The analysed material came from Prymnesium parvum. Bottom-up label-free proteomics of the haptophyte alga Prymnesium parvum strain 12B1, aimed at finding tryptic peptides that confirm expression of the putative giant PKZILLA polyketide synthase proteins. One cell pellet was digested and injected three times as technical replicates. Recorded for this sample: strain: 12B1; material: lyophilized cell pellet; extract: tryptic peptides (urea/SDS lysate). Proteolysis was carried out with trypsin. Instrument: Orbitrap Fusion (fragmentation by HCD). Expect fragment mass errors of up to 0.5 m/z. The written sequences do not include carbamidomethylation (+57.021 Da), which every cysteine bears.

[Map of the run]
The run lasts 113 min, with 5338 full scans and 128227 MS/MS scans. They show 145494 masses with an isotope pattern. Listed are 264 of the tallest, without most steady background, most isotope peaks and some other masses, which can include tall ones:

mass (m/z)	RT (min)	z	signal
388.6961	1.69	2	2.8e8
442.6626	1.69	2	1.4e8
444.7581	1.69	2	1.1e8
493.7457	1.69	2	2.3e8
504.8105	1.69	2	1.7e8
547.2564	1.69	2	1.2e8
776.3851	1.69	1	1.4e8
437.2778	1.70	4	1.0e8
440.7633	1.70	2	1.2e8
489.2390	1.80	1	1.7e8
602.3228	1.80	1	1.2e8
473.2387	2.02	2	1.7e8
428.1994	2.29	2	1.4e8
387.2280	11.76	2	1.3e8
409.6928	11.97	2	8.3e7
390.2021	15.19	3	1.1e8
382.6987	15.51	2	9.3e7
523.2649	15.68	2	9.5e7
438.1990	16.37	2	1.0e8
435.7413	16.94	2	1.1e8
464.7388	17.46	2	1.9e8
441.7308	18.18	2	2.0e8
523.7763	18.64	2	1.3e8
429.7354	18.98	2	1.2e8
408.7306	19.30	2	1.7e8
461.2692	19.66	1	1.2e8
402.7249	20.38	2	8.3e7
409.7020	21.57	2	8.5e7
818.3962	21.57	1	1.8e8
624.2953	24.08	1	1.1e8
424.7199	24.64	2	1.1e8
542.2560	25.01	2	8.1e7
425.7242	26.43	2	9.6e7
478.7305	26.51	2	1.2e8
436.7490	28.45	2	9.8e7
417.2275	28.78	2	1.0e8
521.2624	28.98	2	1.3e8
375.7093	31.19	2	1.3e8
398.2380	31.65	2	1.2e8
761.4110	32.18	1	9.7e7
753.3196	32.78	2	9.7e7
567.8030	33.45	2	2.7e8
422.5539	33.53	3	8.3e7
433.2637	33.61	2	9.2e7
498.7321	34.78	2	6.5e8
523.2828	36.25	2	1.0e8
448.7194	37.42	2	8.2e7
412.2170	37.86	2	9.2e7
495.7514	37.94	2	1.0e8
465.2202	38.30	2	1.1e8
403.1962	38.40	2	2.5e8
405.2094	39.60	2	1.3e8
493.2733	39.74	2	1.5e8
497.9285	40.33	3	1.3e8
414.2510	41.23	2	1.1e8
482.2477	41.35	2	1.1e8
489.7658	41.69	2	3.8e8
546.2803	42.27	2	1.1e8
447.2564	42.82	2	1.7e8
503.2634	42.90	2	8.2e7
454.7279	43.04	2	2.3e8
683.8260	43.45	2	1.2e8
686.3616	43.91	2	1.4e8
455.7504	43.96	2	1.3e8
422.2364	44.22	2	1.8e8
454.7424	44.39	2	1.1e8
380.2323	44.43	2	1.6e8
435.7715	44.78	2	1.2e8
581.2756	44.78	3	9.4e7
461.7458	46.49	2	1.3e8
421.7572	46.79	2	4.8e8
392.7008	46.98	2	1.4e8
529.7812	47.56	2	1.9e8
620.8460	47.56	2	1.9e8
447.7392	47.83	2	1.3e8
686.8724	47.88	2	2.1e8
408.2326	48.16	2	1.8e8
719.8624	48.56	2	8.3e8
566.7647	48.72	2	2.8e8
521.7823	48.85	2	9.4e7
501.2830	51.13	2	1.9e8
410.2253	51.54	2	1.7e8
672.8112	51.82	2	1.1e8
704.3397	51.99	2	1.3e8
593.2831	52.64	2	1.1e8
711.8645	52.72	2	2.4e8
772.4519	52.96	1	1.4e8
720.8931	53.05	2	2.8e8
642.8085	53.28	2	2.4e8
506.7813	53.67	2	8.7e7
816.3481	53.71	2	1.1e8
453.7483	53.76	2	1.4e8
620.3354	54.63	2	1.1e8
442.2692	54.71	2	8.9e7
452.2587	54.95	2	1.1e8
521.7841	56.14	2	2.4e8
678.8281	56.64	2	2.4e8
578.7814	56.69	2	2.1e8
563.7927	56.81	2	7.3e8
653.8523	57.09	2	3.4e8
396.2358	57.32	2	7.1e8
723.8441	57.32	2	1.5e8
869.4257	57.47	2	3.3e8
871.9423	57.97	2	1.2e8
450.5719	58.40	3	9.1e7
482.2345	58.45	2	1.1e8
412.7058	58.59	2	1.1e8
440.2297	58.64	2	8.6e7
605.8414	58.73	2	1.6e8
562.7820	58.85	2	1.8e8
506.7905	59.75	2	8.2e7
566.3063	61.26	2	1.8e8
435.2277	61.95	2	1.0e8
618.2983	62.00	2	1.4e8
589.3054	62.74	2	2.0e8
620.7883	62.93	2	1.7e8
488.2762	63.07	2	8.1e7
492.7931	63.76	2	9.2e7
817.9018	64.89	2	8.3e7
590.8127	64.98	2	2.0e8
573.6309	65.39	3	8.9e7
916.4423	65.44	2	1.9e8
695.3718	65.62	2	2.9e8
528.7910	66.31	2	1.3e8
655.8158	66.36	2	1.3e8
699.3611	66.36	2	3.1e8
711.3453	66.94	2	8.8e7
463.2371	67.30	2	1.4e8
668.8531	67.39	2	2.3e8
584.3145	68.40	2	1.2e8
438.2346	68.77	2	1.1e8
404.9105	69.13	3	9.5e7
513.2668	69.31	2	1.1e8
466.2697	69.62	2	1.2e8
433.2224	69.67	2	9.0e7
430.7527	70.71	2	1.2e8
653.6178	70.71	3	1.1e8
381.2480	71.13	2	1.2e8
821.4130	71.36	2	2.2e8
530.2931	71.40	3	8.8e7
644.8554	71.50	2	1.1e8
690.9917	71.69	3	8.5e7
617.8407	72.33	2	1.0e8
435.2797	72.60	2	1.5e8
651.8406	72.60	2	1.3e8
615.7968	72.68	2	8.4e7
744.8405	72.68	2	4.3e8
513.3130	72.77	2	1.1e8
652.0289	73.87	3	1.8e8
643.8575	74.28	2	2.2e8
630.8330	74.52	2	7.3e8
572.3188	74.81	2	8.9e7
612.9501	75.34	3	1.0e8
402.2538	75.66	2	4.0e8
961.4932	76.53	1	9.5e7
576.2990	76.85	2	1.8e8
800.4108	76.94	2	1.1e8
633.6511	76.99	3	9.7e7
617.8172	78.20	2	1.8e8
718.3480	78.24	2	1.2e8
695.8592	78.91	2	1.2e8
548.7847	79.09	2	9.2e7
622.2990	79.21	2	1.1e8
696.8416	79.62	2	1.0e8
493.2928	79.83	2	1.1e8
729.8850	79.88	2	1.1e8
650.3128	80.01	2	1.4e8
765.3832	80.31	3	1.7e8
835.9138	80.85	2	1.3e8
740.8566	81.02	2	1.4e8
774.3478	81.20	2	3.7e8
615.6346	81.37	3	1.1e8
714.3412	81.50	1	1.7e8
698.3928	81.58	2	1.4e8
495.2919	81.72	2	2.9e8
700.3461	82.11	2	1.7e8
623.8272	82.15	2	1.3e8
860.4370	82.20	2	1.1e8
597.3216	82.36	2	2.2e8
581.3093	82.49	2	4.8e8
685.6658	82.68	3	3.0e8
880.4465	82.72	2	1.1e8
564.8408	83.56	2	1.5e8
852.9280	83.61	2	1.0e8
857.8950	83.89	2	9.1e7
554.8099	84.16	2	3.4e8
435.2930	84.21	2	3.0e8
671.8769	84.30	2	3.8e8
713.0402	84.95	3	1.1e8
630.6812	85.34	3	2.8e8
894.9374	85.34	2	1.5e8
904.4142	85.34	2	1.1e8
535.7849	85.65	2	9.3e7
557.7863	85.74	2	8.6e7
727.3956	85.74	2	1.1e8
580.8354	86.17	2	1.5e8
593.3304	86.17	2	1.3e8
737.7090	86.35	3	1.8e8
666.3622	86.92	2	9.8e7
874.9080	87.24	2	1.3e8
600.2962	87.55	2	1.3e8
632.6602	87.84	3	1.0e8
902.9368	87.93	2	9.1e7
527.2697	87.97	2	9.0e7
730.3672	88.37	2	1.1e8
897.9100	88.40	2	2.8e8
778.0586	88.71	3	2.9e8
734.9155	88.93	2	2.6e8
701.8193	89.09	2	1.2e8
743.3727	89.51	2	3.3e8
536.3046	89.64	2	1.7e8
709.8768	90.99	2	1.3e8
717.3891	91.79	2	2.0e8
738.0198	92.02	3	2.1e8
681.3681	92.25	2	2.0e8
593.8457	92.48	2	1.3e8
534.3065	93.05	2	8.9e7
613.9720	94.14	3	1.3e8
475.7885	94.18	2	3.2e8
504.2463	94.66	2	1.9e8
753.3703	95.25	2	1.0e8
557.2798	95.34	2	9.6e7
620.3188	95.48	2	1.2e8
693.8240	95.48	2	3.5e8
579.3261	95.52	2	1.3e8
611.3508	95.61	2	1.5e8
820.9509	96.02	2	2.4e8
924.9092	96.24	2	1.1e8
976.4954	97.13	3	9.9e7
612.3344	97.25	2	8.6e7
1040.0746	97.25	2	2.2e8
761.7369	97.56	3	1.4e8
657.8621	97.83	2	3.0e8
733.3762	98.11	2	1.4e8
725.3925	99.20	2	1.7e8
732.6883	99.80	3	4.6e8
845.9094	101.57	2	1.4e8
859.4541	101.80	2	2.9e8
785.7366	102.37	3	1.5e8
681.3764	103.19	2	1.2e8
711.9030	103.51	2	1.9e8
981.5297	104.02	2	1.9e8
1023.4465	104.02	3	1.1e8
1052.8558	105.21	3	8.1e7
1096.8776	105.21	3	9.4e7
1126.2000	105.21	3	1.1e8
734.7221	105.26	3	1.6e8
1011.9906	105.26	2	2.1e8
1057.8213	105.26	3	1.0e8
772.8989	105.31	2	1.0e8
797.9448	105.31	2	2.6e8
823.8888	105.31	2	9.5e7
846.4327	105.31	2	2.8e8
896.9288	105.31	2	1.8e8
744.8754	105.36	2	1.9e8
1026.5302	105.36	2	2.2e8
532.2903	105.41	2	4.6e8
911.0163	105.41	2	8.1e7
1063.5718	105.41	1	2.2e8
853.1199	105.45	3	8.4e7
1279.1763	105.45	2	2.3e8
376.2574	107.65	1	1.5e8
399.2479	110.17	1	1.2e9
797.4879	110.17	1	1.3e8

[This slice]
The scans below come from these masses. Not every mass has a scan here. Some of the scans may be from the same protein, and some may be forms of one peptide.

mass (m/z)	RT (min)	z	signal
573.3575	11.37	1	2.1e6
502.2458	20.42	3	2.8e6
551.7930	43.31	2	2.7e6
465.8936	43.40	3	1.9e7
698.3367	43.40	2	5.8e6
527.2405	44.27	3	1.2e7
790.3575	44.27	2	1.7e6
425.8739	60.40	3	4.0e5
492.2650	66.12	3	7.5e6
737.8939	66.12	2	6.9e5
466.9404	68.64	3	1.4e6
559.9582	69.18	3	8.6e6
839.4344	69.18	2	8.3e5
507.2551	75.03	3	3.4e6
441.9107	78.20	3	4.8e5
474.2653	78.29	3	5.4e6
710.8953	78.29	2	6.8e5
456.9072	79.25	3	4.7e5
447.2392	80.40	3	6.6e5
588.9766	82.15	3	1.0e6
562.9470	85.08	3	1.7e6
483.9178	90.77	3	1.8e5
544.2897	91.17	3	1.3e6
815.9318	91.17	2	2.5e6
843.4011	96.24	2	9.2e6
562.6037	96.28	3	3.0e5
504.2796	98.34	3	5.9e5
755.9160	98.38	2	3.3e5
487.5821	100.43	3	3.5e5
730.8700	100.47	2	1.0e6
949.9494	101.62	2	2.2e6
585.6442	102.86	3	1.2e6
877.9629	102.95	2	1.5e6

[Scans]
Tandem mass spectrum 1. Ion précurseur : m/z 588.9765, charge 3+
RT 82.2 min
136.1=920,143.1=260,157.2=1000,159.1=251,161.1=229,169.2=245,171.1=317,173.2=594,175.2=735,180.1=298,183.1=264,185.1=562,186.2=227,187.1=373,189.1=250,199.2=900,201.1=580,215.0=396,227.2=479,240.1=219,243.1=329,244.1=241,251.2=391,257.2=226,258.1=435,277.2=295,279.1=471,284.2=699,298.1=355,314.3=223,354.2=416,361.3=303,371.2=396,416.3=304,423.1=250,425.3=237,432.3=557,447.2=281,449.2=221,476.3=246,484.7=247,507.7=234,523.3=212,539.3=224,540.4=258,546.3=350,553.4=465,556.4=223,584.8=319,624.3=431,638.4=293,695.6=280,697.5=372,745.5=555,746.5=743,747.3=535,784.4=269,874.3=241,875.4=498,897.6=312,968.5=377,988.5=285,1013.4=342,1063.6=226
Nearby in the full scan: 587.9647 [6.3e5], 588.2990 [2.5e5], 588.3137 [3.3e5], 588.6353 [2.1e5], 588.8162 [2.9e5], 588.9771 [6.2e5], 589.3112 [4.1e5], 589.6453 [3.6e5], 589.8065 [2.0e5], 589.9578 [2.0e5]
Potential peptides:
1. LLQELAEASDAAHLQR - 99%
From: Myosin motor domain-containing protein (AB1Y20_008631, A0AB34IR19)
Identified fragments: y1 = 175.2, y3 = 416.3, y4 = 553.4, y4²⁺ = 277.2, y5 = 624.3, y8 = 897.6, y8²⁺ = 449.2, y9 = 968.5, y9²⁺ = 484.7, y11²⁺ = 584.8, b2 = 227.2, y1-H2O = 157.2, y10-H2O²⁺ = 540.4, a2 = 199.2

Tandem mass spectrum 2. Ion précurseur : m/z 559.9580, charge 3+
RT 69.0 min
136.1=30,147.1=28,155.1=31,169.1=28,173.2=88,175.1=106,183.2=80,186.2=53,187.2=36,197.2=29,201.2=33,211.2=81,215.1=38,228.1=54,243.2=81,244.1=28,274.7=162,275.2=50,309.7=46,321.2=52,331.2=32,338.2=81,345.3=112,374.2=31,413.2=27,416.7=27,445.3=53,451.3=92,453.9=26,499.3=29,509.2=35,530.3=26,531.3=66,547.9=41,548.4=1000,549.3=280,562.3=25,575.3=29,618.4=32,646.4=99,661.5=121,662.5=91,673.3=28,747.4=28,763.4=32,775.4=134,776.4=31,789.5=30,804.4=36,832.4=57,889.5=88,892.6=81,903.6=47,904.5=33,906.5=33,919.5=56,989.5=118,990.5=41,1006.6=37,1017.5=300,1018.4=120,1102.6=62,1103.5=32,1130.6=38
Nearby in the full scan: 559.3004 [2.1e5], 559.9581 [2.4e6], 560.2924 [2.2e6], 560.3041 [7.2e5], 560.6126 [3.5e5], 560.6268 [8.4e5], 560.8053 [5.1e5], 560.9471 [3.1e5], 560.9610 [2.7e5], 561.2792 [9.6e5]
Potential peptides:
1. STRPGFEGGQIPLYR - 99%
From: Large ribosomal subunit protein uL15/eL18 domain-containing protein (AB1Y20_007127, A0AB34J2S0)
Identified fragments: y1 = 175.1, y2 = 338.2, y3 = 451.3, y4 = 548.4, y4²⁺ = 274.7, y5 = 661.5, y5²⁺ = 331.2, y6 = 789.5, y8 = 903.6, b3 = 345.3, b3²⁺ = 173.2, b5 = 499.3, b6 = 646.4, b7 = 775.4, b8 = 832.4, b8²⁺ = 416.7, b9 = 889.5, b9²⁺ = 445.3, b10 = 1017.5, b10²⁺ = 509.2, b11 = 1130.6, y2-NH3 = 321.2, a6 = 618.4, a10 = 989.5, immonium Y = 136.1, y4+i = 549.3, b7+i = 776.4, y8+i = 904.5, b10+i = 1018.4

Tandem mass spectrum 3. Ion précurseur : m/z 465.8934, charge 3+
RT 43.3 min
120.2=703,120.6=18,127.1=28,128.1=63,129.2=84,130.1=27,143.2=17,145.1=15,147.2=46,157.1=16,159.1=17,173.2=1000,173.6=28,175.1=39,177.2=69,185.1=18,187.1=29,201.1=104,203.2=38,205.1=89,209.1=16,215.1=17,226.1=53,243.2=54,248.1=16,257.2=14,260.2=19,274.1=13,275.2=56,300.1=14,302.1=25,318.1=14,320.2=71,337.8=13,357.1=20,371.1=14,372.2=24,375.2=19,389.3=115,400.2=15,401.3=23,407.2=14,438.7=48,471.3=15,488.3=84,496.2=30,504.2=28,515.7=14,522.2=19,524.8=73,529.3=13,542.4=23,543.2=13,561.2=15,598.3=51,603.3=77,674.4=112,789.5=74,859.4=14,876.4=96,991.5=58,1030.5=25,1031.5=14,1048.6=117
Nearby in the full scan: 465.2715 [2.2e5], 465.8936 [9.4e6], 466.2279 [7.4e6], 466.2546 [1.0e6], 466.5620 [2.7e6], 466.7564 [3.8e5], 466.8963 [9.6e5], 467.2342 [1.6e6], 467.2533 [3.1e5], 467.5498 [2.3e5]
Potential peptides:
1. SIFGDSDADVNKK - 99%
From: Triosephosphate isomerase (AB1Y20_005136, A0AB34J5P9)
Identified fragments: y1 = 147.2, y2 = 275.2, y3 = 389.3, y4 = 488.3, y5 = 603.3, y6 = 674.4, y7 = 789.5, y8 = 876.4, y8²⁺ = 438.7, y9 = 991.5, y9²⁺ = 496.2, y10 = 1048.6, y10²⁺ = 524.8, y11²⁺ = 598.3, b2 = 201.1, b10²⁺ = 504.2, y1-H2O = 129.2, y3-NH3 = 372.2, y10-H2O = 1030.5, a2 = 173.2, a3 = 320.2, immonium F = 120.2, y10-H2O+i = 1031.5

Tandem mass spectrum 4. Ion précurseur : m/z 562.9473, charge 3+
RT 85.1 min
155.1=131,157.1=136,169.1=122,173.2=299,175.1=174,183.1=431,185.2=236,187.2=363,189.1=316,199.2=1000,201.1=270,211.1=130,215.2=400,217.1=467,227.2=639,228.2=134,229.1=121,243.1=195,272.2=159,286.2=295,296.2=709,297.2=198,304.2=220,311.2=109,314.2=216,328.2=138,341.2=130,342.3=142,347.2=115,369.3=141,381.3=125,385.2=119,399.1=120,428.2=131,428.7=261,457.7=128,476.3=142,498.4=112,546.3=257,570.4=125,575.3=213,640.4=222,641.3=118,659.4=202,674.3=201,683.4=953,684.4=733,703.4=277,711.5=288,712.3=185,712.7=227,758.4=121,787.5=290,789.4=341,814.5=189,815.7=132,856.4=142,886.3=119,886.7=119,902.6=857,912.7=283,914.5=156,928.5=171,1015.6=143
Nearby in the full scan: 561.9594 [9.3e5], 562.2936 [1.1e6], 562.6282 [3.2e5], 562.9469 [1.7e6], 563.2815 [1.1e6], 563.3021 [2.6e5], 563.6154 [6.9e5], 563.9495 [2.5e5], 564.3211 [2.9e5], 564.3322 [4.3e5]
Potential peptides: unidentified

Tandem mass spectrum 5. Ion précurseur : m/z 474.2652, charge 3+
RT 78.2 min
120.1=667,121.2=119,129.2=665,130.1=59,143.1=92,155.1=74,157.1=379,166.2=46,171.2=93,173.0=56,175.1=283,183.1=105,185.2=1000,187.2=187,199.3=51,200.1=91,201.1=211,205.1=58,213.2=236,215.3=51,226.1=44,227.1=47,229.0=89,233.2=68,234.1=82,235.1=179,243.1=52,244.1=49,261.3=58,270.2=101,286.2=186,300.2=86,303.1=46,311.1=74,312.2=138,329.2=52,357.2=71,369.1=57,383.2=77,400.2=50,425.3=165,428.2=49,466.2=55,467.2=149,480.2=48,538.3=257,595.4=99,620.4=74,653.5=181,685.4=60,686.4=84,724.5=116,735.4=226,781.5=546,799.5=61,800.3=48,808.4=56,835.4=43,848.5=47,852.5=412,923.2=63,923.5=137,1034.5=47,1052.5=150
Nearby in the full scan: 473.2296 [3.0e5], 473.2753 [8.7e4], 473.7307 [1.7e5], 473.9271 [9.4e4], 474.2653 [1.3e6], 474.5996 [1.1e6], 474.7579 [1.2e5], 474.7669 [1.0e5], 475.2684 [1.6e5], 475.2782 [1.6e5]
Potential peptides:
1. VIGVEAAGADLLHR - 99%
From: Threonine dehydratase (AB1Y20_008456, A0AB34IQD1)
Identified fragments: y1 = 175.1, y2 = 312.2, y3 = 425.3, y4 = 538.3, y5 = 653.5, y6 = 724.5, y7 = 781.5, y8 = 852.5, y9 = 923.5, y10 = 1052.5, b2 = 213.2, b3 = 270.2, a2 = 185.2, y1-H2O or y2²⁺ = 157.1

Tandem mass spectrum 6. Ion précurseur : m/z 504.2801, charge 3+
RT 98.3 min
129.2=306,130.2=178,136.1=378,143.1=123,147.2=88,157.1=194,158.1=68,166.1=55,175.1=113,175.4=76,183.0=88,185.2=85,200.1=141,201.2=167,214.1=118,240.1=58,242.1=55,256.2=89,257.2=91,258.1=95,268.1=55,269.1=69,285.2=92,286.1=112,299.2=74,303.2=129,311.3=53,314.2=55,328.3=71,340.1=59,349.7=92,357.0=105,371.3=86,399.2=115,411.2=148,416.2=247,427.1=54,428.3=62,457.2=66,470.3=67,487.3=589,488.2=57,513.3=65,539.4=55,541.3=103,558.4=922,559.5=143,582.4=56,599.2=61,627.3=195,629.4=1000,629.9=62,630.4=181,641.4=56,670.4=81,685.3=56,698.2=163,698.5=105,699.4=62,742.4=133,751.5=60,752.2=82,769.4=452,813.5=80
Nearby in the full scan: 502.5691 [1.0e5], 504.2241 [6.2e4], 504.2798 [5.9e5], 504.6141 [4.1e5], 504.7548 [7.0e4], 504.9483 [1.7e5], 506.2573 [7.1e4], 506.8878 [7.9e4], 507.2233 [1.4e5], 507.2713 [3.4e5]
Potential peptides:
1. AQQEVAAALAAALQR - 99%
From: Myosin motor domain-containing protein (AB1Y20_008631, A0AB34IR19)
Identified fragments: y1 = 175.1, y2 = 303.2, y3 = 416.2, y4 = 487.3, y5 = 558.4, y6 = 629.4, y7 = 742.4, y8 = 813.5, b2 = 200.1, b3 = 328.3, b4 = 457.2, b6 = 627.3, b7 = 698.5, b7²⁺ = 349.7, b8 = 769.4, y1-H2O = 157.1, y2-H2O = 285.2, y2-NH3 = 286.1, y3-NH3 = 399.2, y5-NH3 = 541.3, b2-NH3 = 183.0, y4+i = 488.2, y5+i = 559.5, b7+i = 699.4

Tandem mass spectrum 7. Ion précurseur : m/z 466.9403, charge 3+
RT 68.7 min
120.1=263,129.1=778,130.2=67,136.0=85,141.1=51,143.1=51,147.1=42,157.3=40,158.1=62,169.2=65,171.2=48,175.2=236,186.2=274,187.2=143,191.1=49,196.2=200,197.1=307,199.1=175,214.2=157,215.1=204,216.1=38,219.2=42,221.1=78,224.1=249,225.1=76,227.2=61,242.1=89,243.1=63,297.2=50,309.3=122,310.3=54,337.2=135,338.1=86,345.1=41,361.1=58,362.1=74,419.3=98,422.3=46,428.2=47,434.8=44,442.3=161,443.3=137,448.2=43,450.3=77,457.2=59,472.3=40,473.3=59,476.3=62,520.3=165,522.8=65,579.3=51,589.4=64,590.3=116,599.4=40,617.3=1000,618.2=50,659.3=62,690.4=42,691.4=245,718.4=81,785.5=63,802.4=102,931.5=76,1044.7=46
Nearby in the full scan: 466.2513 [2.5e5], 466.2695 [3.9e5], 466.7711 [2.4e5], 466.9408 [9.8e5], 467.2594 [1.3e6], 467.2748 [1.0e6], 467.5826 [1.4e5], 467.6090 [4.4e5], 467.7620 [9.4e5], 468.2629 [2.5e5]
Potential peptides:
1. QLILEGKPTMLR - 99%
From: Glycoside hydrolase family 2 catalytic domain-containing protein (AB1Y20_004957, A0AB34J2T1)
Identified fragments: y1 = 175.2, y3 = 419.3, y4 = 520.3, y5 = 617.3, y5²⁺ = 309.3, y7 = 802.4, y8 = 931.5, y9 = 1044.7, y9²⁺ = 522.8, b2 = 242.1, y1-NH3 = 158.1, b2-H2O = 224.1, b3-H2O = 337.2, b4-H2O = 450.3, a2 = 214.2, y5+i = 618.2

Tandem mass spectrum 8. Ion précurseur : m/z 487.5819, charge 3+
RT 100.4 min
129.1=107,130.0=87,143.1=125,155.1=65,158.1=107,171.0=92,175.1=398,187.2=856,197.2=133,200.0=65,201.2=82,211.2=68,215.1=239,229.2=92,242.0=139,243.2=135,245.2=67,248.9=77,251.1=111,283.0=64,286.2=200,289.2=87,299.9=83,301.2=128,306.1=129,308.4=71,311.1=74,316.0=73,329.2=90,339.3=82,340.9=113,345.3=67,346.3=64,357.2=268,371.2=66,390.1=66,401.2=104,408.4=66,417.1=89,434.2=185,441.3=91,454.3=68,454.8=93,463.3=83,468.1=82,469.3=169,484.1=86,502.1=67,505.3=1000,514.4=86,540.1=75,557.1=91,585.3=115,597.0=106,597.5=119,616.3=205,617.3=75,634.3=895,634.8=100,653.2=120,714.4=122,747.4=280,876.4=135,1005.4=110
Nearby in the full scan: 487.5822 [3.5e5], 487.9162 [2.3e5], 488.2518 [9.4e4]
Potential peptides:
1. TLAAVEELEAQMR - 99%
From: tRNA-binding domain-containing protein (AB1Y20_011333, A0AB34IMX3)
Identified fragments: y1 = 175.1, y2 = 306.1, y3 = 434.2, y4 = 505.3, y5 = 634.3, y6 = 747.4, y7 = 876.4, y8 = 1005.4, b2 = 215.1, b3 = 286.2, b4 = 357.2, b6 = 585.3, b7 = 714.4, b10²⁺ = 514.4, y1-NH3 = 158.1, y5-H2O = 616.3, b2-H2O = 197.2, b12-H2O²⁺ = 634.8, a2 = 187.2, a4 = 329.2

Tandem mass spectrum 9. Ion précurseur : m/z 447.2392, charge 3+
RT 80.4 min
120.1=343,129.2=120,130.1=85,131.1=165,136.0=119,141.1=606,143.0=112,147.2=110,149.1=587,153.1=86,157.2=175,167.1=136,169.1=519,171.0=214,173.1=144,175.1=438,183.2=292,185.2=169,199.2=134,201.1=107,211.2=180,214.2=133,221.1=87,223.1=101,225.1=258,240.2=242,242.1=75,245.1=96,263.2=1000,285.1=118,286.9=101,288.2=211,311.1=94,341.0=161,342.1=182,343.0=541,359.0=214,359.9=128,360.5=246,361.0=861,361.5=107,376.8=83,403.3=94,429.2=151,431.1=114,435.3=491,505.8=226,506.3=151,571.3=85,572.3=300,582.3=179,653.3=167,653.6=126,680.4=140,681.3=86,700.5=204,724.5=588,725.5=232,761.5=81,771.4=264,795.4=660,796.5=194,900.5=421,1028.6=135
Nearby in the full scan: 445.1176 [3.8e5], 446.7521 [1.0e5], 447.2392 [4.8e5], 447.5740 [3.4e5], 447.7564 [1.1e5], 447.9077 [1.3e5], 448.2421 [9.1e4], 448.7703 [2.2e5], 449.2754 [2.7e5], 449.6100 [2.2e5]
Potential peptides:
1. TPLQEAQHFLR - 99%
From: Myosin motor domain-containing protein (AB1Y20_008631, A0AB34IR19)
Identified fragments: y1 = 175.1, y2 = 288.2, y3 = 435.3, y4 = 572.3, y4²⁺ = 286.9, y5 = 700.5, y6 = 771.4, y7 = 900.5, y8 = 1028.6, y9²⁺ = 571.3, b2 = 199.2, b5²⁺ = 285.1, immonium F = 120.1

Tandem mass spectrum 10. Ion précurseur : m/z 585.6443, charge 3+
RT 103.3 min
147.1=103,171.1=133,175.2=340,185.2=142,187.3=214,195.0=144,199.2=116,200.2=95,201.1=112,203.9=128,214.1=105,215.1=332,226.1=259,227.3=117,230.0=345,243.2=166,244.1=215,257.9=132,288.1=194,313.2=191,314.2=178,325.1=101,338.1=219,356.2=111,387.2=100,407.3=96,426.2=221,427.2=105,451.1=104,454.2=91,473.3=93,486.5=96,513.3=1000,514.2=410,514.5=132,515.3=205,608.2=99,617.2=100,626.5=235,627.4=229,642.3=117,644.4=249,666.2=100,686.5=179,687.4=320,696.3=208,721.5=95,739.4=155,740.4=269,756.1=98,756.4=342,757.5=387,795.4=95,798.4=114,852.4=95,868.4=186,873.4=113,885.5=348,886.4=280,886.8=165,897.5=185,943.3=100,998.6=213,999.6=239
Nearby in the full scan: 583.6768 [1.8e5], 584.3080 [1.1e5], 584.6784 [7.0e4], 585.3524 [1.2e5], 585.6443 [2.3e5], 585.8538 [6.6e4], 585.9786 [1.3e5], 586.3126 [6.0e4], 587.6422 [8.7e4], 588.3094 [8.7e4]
Potential peptides:
1. TQTIAEILENEPQLR - 99%
From: ATP synthase subunit d, mitochondrial (AB1Y20_010103, A0AB34K7X9)
Identified fragments: y1 = 175.2, y2 = 288.1, y4 = 513.3, y5 = 642.3, y6 = 756.4, y7 = 885.5, y8 = 998.6, b6 = 644.4, b7 = 757.5, b9 = 999.6, b3-H2O = 313.2, y6-NH3 or b7-H2O = 739.4, y4+i = 514.2

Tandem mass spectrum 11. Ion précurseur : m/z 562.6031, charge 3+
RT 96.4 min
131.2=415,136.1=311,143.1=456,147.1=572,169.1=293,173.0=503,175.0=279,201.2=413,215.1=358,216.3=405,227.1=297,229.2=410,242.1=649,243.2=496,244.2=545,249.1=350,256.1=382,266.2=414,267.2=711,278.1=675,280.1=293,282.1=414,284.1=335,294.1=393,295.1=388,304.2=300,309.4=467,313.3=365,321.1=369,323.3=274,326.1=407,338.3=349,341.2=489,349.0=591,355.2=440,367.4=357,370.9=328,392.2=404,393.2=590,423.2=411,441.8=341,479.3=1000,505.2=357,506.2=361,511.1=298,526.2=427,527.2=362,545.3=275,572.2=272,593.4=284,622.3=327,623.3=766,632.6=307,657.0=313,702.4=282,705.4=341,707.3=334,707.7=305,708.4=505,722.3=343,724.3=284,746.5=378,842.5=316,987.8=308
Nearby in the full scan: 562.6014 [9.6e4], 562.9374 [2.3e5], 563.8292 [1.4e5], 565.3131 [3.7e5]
Potential peptides:
1. GDAPPALEDLDLSNMK - 99%
From: Large ribosomal subunit protein uL15/eL18 domain-containing protein (AB1Y20_007127, A0AB34J2S0)
Identified fragments: y1 = 147.1, y2 = 278.1, y3 = 392.2, y4 = 479.3, y6 = 707.3, b2 = 173.0, b3 = 244.2, b4 = 341.2, b7 = 622.3, b3-NH3 = 227.1, b4-H2O = 323.3

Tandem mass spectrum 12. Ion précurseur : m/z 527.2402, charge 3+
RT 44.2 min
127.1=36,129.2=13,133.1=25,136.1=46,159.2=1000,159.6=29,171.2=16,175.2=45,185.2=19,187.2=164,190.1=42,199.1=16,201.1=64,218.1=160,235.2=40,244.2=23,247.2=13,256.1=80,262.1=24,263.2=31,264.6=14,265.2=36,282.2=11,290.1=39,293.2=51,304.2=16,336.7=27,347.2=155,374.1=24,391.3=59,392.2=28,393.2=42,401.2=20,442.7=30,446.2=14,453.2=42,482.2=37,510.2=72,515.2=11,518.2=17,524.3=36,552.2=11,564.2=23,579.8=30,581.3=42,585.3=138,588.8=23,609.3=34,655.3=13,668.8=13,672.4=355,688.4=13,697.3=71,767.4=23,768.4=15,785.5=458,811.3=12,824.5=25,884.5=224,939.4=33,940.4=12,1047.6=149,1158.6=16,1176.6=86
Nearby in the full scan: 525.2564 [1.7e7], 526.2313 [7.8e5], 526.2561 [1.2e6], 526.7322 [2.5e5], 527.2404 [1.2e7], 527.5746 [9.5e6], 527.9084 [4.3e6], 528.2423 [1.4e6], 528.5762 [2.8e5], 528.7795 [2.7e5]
Potential peptides:
1. SVGCEYVLSGHSER - 99%
From: Triosephosphate isomerase (AB1Y20_005136, A0AB34J5P9)
Identified fragments: y1 = 175.2, y2 = 304.2, y3 = 391.3, y5 = 585.3, y5²⁺ = 293.2, y6 = 672.4, y6²⁺ = 336.7, y7 = 785.5, y8 = 884.5, y8²⁺ = 442.7, y9 = 1047.6, y9²⁺ = 524.3, y10 = 1176.6, y10²⁺ = 588.8, y12²⁺ = 697.3, b2 = 187.2, b3 = 244.2, y3-NH3 = 374.1, y4-H2O = 510.2, y10-H2O²⁺ = 579.8, a2 = 159.2, immonium Y = 136.1

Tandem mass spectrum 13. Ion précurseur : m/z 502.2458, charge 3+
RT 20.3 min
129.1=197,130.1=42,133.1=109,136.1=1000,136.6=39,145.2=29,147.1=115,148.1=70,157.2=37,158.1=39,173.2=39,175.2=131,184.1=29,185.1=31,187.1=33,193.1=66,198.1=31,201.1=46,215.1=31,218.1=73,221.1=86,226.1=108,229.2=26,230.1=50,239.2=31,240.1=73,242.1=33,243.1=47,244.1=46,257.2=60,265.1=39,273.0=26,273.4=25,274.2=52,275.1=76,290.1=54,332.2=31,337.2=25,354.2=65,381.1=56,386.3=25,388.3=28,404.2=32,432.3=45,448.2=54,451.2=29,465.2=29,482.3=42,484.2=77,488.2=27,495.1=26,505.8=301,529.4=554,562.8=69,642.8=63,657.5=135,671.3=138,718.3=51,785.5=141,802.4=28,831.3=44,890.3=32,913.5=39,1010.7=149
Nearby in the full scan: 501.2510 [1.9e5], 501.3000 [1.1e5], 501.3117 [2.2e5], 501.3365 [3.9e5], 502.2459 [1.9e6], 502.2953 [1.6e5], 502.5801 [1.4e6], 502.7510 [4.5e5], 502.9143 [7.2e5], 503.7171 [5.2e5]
Potential peptides:
1. YGCNPQQKPASVR - 99%
From: MGS-like domain-containing protein (AB1Y20_021362, A0AB34JLV3)
Identified fragments: y1 = 175.2, y2 = 274.2, y4 = 432.3, y5 = 529.4, y6 = 657.5, y7 = 785.5, y8 = 913.5, y9 = 1010.7, y9²⁺ = 505.8, y10²⁺ = 562.8, y11²⁺ = 642.8, y12²⁺ = 671.3, b2 = 221.1, b3 = 381.1, y1-H2O = 157.2, y1-NH3 = 158.1, immonium Y = 136.1

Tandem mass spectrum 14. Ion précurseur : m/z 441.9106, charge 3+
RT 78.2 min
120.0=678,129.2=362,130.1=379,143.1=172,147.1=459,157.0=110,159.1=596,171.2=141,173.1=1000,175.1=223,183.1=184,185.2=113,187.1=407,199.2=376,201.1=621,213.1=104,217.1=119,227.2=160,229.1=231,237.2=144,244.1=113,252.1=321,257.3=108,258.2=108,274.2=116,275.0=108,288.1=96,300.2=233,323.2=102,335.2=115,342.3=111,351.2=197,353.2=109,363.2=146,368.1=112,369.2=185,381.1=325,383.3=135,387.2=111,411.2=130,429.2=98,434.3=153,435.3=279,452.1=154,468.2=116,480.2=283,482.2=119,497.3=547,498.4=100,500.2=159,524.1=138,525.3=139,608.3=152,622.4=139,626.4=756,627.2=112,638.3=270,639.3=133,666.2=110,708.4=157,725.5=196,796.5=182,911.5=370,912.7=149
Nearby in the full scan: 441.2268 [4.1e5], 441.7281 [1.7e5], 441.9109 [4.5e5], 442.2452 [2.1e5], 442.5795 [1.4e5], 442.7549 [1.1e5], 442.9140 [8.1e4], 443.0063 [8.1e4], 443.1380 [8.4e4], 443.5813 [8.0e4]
Potential peptides:
1. VSLLDAVEGGHVK - 99%
From: WW domain-containing protein (AB1Y20_007451, A0AB34IXZ4)
Identified fragments: y1 = 147.1, y3 = 383.3, y5 = 497.3, y6 = 626.4, y7 = 725.5, y7²⁺ = 363.2, y8 = 796.5, y9 = 911.5, b2 = 187.1, b3 = 300.2, y1-H2O = 129.2, y1-NH3 = 130.1, y7-NH3 = 708.4, a2 = 159.1, y5+i = 498.4, y6+i = 627.2, y9+i = 912.7

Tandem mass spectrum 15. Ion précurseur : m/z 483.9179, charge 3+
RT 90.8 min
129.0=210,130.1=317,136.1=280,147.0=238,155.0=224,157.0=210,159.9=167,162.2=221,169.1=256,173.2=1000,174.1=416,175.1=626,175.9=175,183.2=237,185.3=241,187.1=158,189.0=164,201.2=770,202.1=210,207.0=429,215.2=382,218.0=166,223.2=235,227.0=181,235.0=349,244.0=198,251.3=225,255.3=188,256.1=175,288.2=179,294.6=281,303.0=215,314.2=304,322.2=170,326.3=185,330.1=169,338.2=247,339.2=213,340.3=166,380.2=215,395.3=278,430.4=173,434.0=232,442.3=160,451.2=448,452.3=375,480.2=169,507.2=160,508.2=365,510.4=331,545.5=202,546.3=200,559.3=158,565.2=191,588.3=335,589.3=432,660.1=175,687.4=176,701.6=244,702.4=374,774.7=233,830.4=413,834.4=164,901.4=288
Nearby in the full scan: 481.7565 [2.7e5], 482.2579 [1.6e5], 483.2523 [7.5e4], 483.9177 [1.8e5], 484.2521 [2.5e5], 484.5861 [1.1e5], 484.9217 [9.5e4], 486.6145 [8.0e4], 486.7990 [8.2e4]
Potential peptides:
1. GGSFSLEALHLYR - 98%
From: Thioredoxin domain-containing protein (AB1Y20_009094, A0AB34K5N7)
Identified fragments: y1 = 175.1, y2 = 338.2, y3 = 451.2, y4 = 588.3, y4²⁺ = 294.6, y7 = 901.4, y8²⁺ = 508.2, immonium Y = 136.1

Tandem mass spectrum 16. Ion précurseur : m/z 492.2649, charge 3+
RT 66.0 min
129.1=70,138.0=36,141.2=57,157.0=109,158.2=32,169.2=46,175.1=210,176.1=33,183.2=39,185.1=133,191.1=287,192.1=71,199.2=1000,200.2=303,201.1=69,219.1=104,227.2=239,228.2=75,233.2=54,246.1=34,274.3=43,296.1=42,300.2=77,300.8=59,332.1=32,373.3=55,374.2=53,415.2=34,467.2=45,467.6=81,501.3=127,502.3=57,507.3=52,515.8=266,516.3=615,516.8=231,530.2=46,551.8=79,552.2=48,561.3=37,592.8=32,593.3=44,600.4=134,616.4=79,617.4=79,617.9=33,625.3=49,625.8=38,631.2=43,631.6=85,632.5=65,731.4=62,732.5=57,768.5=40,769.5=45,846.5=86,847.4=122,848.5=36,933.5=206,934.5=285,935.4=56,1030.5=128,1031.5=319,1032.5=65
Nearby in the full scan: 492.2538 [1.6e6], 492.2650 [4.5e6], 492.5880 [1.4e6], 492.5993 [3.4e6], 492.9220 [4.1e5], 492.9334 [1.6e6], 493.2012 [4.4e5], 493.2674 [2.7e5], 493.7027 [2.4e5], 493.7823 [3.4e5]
Potential peptides:
1. LIFAPSDDDKVVR - 99%
From: CobW C-terminal domain-containing protein (AB1Y20_000960, A0AB34KC63)
Identified fragments: y1 = 175.1, y2 = 274.3, y3 = 373.3, y4 = 501.3, y5 = 616.4, y6 = 731.4, y7 = 846.5, y8 = 933.5, y8²⁺ = 467.6, y9 = 1030.5, y9²⁺ = 515.8, b2 = 227.2, y1-H2O = 157.0, a2 = 199.2, y4+i = 502.3

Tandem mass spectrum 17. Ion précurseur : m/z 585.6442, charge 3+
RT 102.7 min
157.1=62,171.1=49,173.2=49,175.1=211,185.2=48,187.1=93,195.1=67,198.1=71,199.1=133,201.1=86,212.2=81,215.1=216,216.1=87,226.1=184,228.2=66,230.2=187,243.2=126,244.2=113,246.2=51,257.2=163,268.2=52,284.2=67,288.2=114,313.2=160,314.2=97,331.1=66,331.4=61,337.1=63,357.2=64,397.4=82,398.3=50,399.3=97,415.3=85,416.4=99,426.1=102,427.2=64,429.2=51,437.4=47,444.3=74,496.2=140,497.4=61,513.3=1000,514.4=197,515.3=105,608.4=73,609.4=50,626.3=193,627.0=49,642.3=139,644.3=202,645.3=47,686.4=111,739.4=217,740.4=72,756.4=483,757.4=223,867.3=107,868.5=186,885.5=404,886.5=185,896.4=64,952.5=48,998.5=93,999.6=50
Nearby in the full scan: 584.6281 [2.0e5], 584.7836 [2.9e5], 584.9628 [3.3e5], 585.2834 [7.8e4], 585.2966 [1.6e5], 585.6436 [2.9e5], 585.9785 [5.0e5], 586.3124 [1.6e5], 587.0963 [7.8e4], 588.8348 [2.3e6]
Same precursor as scan 10. Shared peaks include that scan's b9, y1, y2, y4, y5, y6, y7 and y8.
Potential peptides:
1. TQTIAEILENEPQLR - 99%
From: ATP synthase subunit d, mitochondrial (AB1Y20_010103, A0AB34K7X9)
Identified fragments: y1 = 175.1, y2 = 288.2, y3 = 416.4, y4 = 513.3, y4²⁺ = 257.2, y5 = 642.3, y6 = 756.4, y7 = 885.5, y8 = 998.5, b2 = 230.2, b3 = 331.1, b4 = 444.3, b6 = 644.3, b9 = 999.6, y1-H2O = 157.1, y3-NH3 = 399.3, b2-H2O = 212.2, b6-H2O = 626.3, y6-NH3 or b7-H2O = 739.4, y4+i = 514.4, b6+i = 645.3, y7+i = 886.5

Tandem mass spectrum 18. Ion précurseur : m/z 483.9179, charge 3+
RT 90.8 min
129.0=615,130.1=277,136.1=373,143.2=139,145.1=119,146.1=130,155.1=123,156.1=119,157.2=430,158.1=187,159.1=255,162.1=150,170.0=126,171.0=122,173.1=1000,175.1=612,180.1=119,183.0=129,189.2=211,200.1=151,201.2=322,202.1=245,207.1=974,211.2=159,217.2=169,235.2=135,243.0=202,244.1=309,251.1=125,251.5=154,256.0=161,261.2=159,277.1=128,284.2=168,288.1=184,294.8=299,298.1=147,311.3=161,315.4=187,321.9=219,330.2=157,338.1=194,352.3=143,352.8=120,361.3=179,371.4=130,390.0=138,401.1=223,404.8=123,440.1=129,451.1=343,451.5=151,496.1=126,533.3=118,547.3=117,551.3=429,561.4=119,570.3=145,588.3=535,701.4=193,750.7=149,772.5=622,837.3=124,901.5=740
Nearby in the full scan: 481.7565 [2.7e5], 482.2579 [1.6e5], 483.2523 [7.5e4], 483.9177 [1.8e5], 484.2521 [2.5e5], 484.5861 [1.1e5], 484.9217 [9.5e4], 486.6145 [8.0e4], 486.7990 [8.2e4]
Same precursor as scan 15 and at about the same time. The peaks in common include that scan's y1, y2, y4 and y7.
Potential peptides:
1. GGSFSLEALHLYR - 99%
From: Thioredoxin domain-containing protein (AB1Y20_009094, A0AB34K5N7)
Identified fragments: y1 = 175.1, y2 = 338.1, y4 = 588.3, y5 = 701.4, y6 = 772.5, y7 = 901.5, y7²⁺ = 451.5, y9²⁺ = 551.3, y4-H2O = 570.3, immonium Y = 136.1

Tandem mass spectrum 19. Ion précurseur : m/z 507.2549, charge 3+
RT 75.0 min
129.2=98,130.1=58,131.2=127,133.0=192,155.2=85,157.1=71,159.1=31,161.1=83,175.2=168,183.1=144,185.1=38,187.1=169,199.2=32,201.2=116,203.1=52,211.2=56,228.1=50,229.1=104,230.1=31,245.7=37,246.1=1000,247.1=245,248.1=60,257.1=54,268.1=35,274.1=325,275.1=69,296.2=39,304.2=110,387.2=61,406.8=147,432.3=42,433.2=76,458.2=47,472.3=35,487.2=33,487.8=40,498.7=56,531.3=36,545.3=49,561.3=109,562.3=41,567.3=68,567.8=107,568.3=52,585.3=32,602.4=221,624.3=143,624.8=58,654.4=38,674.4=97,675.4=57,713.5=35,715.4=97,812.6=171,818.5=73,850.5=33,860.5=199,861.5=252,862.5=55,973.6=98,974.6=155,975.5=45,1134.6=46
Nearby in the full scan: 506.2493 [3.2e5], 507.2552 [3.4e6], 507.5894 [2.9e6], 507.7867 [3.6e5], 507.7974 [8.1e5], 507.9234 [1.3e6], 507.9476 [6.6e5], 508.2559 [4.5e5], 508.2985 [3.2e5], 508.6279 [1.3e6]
Potential peptides:
1. CILCIGELKEER - 99%
From: Triosephosphate isomerase (AB1Y20_005136, A0AB34J5P9)
Identified fragments: y1 = 175.2, y2 = 304.2, y3 = 433.2, y4 = 561.3, y5 = 674.4, y7 = 860.5, y8 = 973.6, y8²⁺ = 487.2, y9²⁺ = 567.8, y10²⁺ = 624.3, b2 = 274.1, b3 = 387.2, y1-H2O = 157.1, a1 = 133.0, a2 = 246.1, y4+i = 562.3

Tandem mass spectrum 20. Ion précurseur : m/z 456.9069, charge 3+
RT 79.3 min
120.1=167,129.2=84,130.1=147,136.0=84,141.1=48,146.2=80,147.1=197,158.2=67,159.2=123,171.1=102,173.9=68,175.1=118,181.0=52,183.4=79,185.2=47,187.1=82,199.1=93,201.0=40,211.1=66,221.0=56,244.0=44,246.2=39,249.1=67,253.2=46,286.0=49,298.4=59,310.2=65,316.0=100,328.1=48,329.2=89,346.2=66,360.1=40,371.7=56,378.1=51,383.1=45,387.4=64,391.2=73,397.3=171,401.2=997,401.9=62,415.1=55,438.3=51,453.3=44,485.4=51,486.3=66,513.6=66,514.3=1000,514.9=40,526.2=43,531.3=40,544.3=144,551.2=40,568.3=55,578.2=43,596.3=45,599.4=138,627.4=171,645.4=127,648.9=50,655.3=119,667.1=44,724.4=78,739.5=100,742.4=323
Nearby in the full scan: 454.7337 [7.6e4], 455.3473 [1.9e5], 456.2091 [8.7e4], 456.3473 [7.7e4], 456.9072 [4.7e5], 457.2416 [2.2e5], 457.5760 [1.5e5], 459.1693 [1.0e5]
Potential peptides:
1. REDLLPTFSYK - 99%
From: Threonine dehydratase (AB1Y20_008456, A0AB34IQD1)
Identified fragments: y1 = 147.1, y2 = 310.2, y3 = 397.3, y3²⁺ = 199.1, y4 = 544.3, y5 = 645.4, y6 = 742.4, y6²⁺ = 371.7, b3 = 401.2, b4 = 514.3, b5 = 627.4, y1-NH3 = 130.1, a1 or y1-H2O = 129.2, immonium F = 120.1, immonium Y = 136.0

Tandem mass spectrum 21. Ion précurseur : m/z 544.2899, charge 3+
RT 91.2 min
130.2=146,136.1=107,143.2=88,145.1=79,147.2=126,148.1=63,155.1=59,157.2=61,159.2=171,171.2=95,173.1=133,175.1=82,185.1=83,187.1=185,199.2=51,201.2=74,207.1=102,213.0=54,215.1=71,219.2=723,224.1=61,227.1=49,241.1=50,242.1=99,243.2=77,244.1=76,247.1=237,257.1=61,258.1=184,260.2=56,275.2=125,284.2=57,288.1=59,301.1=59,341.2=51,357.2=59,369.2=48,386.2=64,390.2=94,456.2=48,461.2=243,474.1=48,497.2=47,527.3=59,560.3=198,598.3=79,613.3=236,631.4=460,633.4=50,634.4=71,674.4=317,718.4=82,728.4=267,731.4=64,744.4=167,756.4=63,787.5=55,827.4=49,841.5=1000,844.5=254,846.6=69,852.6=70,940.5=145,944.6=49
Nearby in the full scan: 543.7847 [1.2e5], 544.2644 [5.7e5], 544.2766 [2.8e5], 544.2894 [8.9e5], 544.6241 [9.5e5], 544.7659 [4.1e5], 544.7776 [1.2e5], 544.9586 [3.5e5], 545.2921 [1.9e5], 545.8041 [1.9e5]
Potential peptides:
1. ATSVGEAASLLAVADQK - 99%
From: Uncharacterized protein (AB1Y20_012707, A0AB34ILC9)
Identified fragments: y1 = 147.2, y2 = 275.2, y3 = 390.2, y4 = 461.2, y5 = 560.3, y6 = 631.4, y7 = 744.4, y9 = 944.6, b2 = 173.1, b3 = 260.2, y1-NH3 = 130.2, y2-NH3 = 258.1, y6-H2O = 613.3, b2-H2O = 155.1, b3-H2O = 242.1, b4-H2O = 341.2, b7-H2O = 598.3, b9-H2O = 756.4, a2 = 145.1

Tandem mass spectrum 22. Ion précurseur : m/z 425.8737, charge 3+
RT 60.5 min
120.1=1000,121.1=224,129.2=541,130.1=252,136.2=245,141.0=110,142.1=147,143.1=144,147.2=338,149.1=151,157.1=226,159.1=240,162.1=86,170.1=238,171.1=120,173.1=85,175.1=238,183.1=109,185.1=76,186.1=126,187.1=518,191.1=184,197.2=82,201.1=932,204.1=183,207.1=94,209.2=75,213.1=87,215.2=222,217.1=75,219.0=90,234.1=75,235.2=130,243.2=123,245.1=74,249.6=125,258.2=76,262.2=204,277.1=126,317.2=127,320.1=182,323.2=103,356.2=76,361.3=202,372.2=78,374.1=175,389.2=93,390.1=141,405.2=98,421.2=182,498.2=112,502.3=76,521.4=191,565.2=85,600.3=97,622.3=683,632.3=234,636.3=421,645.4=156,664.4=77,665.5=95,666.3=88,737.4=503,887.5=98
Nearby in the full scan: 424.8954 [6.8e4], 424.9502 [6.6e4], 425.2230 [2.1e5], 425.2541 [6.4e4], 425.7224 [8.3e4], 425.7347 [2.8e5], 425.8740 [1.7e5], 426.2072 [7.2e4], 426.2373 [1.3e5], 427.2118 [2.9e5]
Potential peptides:
1. MQELEFHVSR - 99%
From: Transmembrane 9 superfamily member (AB1Y20_023645, A0AB34JEW4)
Identified fragments: y1 = 175.1, y2 = 262.2, y3 = 361.3, y4 = 498.2, y5 = 645.4, y5²⁺ = 323.2, y7 = 887.5, b3 = 389.2, b4 = 502.3, y1-H2O = 157.1, y2-NH3 = 245.1, b3-NH3 = 372.2, immonium F = 120.1

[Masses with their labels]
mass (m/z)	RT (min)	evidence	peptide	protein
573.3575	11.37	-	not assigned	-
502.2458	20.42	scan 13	YGCNPQQKPASVR	MGS-like domain-containing protein (A0AB34JLV3)
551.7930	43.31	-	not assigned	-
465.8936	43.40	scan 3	SIFGDSDADVNKK	Triosephosphate isomerase (A0AB34J5P9)
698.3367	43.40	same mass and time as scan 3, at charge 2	SIFGDSDADVNKK	Triosephosphate isomerase (A0AB34J5P9)
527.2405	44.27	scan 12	SVGCEYVLSGHSER	Triosephosphate isomerase (A0AB34J5P9)
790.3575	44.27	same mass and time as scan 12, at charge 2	SVGCEYVLSGHSER	Triosephosphate isomerase (A0AB34J5P9)
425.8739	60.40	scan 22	MQELEFHVSR	Transmembrane 9 superfamily member (A0AB34JEW4)
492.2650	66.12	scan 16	LIFAPSDDDKVVR	CobW C-terminal domain-containing protein (A0AB34KC63)
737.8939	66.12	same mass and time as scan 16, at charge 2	LIFAPSDDDKVVR	CobW C-terminal domain-containing protein (A0AB34KC63)
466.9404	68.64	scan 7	QLILEGKPTMLR	Glycoside hydrolase family 2 catalytic domain-containing protein (A0AB34J2T1)
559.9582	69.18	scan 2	STRPGFEGGQIPLYR	Large ribosomal subunit protein uL15/eL18 domain-containing protein (A0AB34J2S0)
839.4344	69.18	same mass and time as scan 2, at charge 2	STRPGFEGGQIPLYR	Large ribosomal subunit protein uL15/eL18 domain-containing protein (A0AB34J2S0)
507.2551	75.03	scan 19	CILCIGELKEER	Triosephosphate isomerase (A0AB34J5P9)
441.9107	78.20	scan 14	VSLLDAVEGGHVK	WW domain-containing protein (A0AB34IXZ4)
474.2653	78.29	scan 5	VIGVEAAGADLLHR	Threonine dehydratase (A0AB34IQD1)
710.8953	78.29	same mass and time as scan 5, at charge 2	VIGVEAAGADLLHR	Threonine dehydratase (A0AB34IQD1)
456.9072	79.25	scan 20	REDLLPTFSYK	Threonine dehydratase (A0AB34IQD1)
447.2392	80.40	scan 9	TPLQEAQHFLR	Myosin motor domain-containing protein (A0AB34IR19)
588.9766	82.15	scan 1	LLQELAEASDAAHLQR	Myosin motor domain-containing protein (A0AB34IR19)
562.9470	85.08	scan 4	not assigned	-
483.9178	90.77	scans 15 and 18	GGSFSLEALHLYR	Thioredoxin domain-containing protein (A0AB34K5N7)
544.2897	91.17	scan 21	ATSVGEAASLLAVADQK	Uncharacterized protein (A0AB34ILC9)
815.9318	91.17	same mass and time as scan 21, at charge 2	ATSVGEAASLLAVADQK	Uncharacterized protein (A0AB34ILC9)
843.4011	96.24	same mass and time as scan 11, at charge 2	GDAPPALEDLDLSNMK	Large ribosomal subunit protein uL15/eL18 domain-containing protein (A0AB34J2S0)
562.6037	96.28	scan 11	GDAPPALEDLDLSNMK	Large ribosomal subunit protein uL15/eL18 domain-containing protein (A0AB34J2S0)
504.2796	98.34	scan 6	AQQEVAAALAAALQR	Myosin motor domain-containing protein (A0AB34IR19)
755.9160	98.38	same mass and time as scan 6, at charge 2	AQQEVAAALAAALQR	Myosin motor domain-containing protein (A0AB34IR19)
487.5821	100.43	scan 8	TLAAVEELEAQMR	tRNA-binding domain-containing protein (A0AB34IMX3)
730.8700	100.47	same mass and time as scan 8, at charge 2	TLAAVEELEAQMR	tRNA-binding domain-containing protein (A0AB34IMX3)
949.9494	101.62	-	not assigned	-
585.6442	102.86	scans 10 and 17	TQTIAEILENEPQLR	ATP synthase subunit d, mitochondrial (A0AB34K7X9)
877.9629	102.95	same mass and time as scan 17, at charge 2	TQTIAEILENEPQLR	ATP synthase subunit d, mitochondrial (A0AB34K7X9)

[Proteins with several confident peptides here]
- Scans 1, 6 and 9: 3 peptides of Myosin motor domain-containing protein (AB1Y20_008631, A0AB34IR19). These scans cover residues 906-920, 959-974 and 1689-1699 of its 1731 residues.
- Scans 2 and 11: 2 peptides of Large ribosomal subunit protein uL15/eL18 domain-containing protein (AB1Y20_007127, A0AB34J2S0). These scans cover residues 47-62 and 100-114 of its 228 residues.
- Scans 3, 12 and 19: 3 peptides of Triosephosphate isomerase (AB1Y20_005136, A0AB34J5P9). These scans cover residues 116-129, 131-143 and 154-165 of its 283 residues.
- Scans 5 and 20: 2 peptides of Threonine dehydratase (AB1Y20_008456, A0AB34IQD1). These scans cover residues 110-120 and 275-288 of its 589 residues.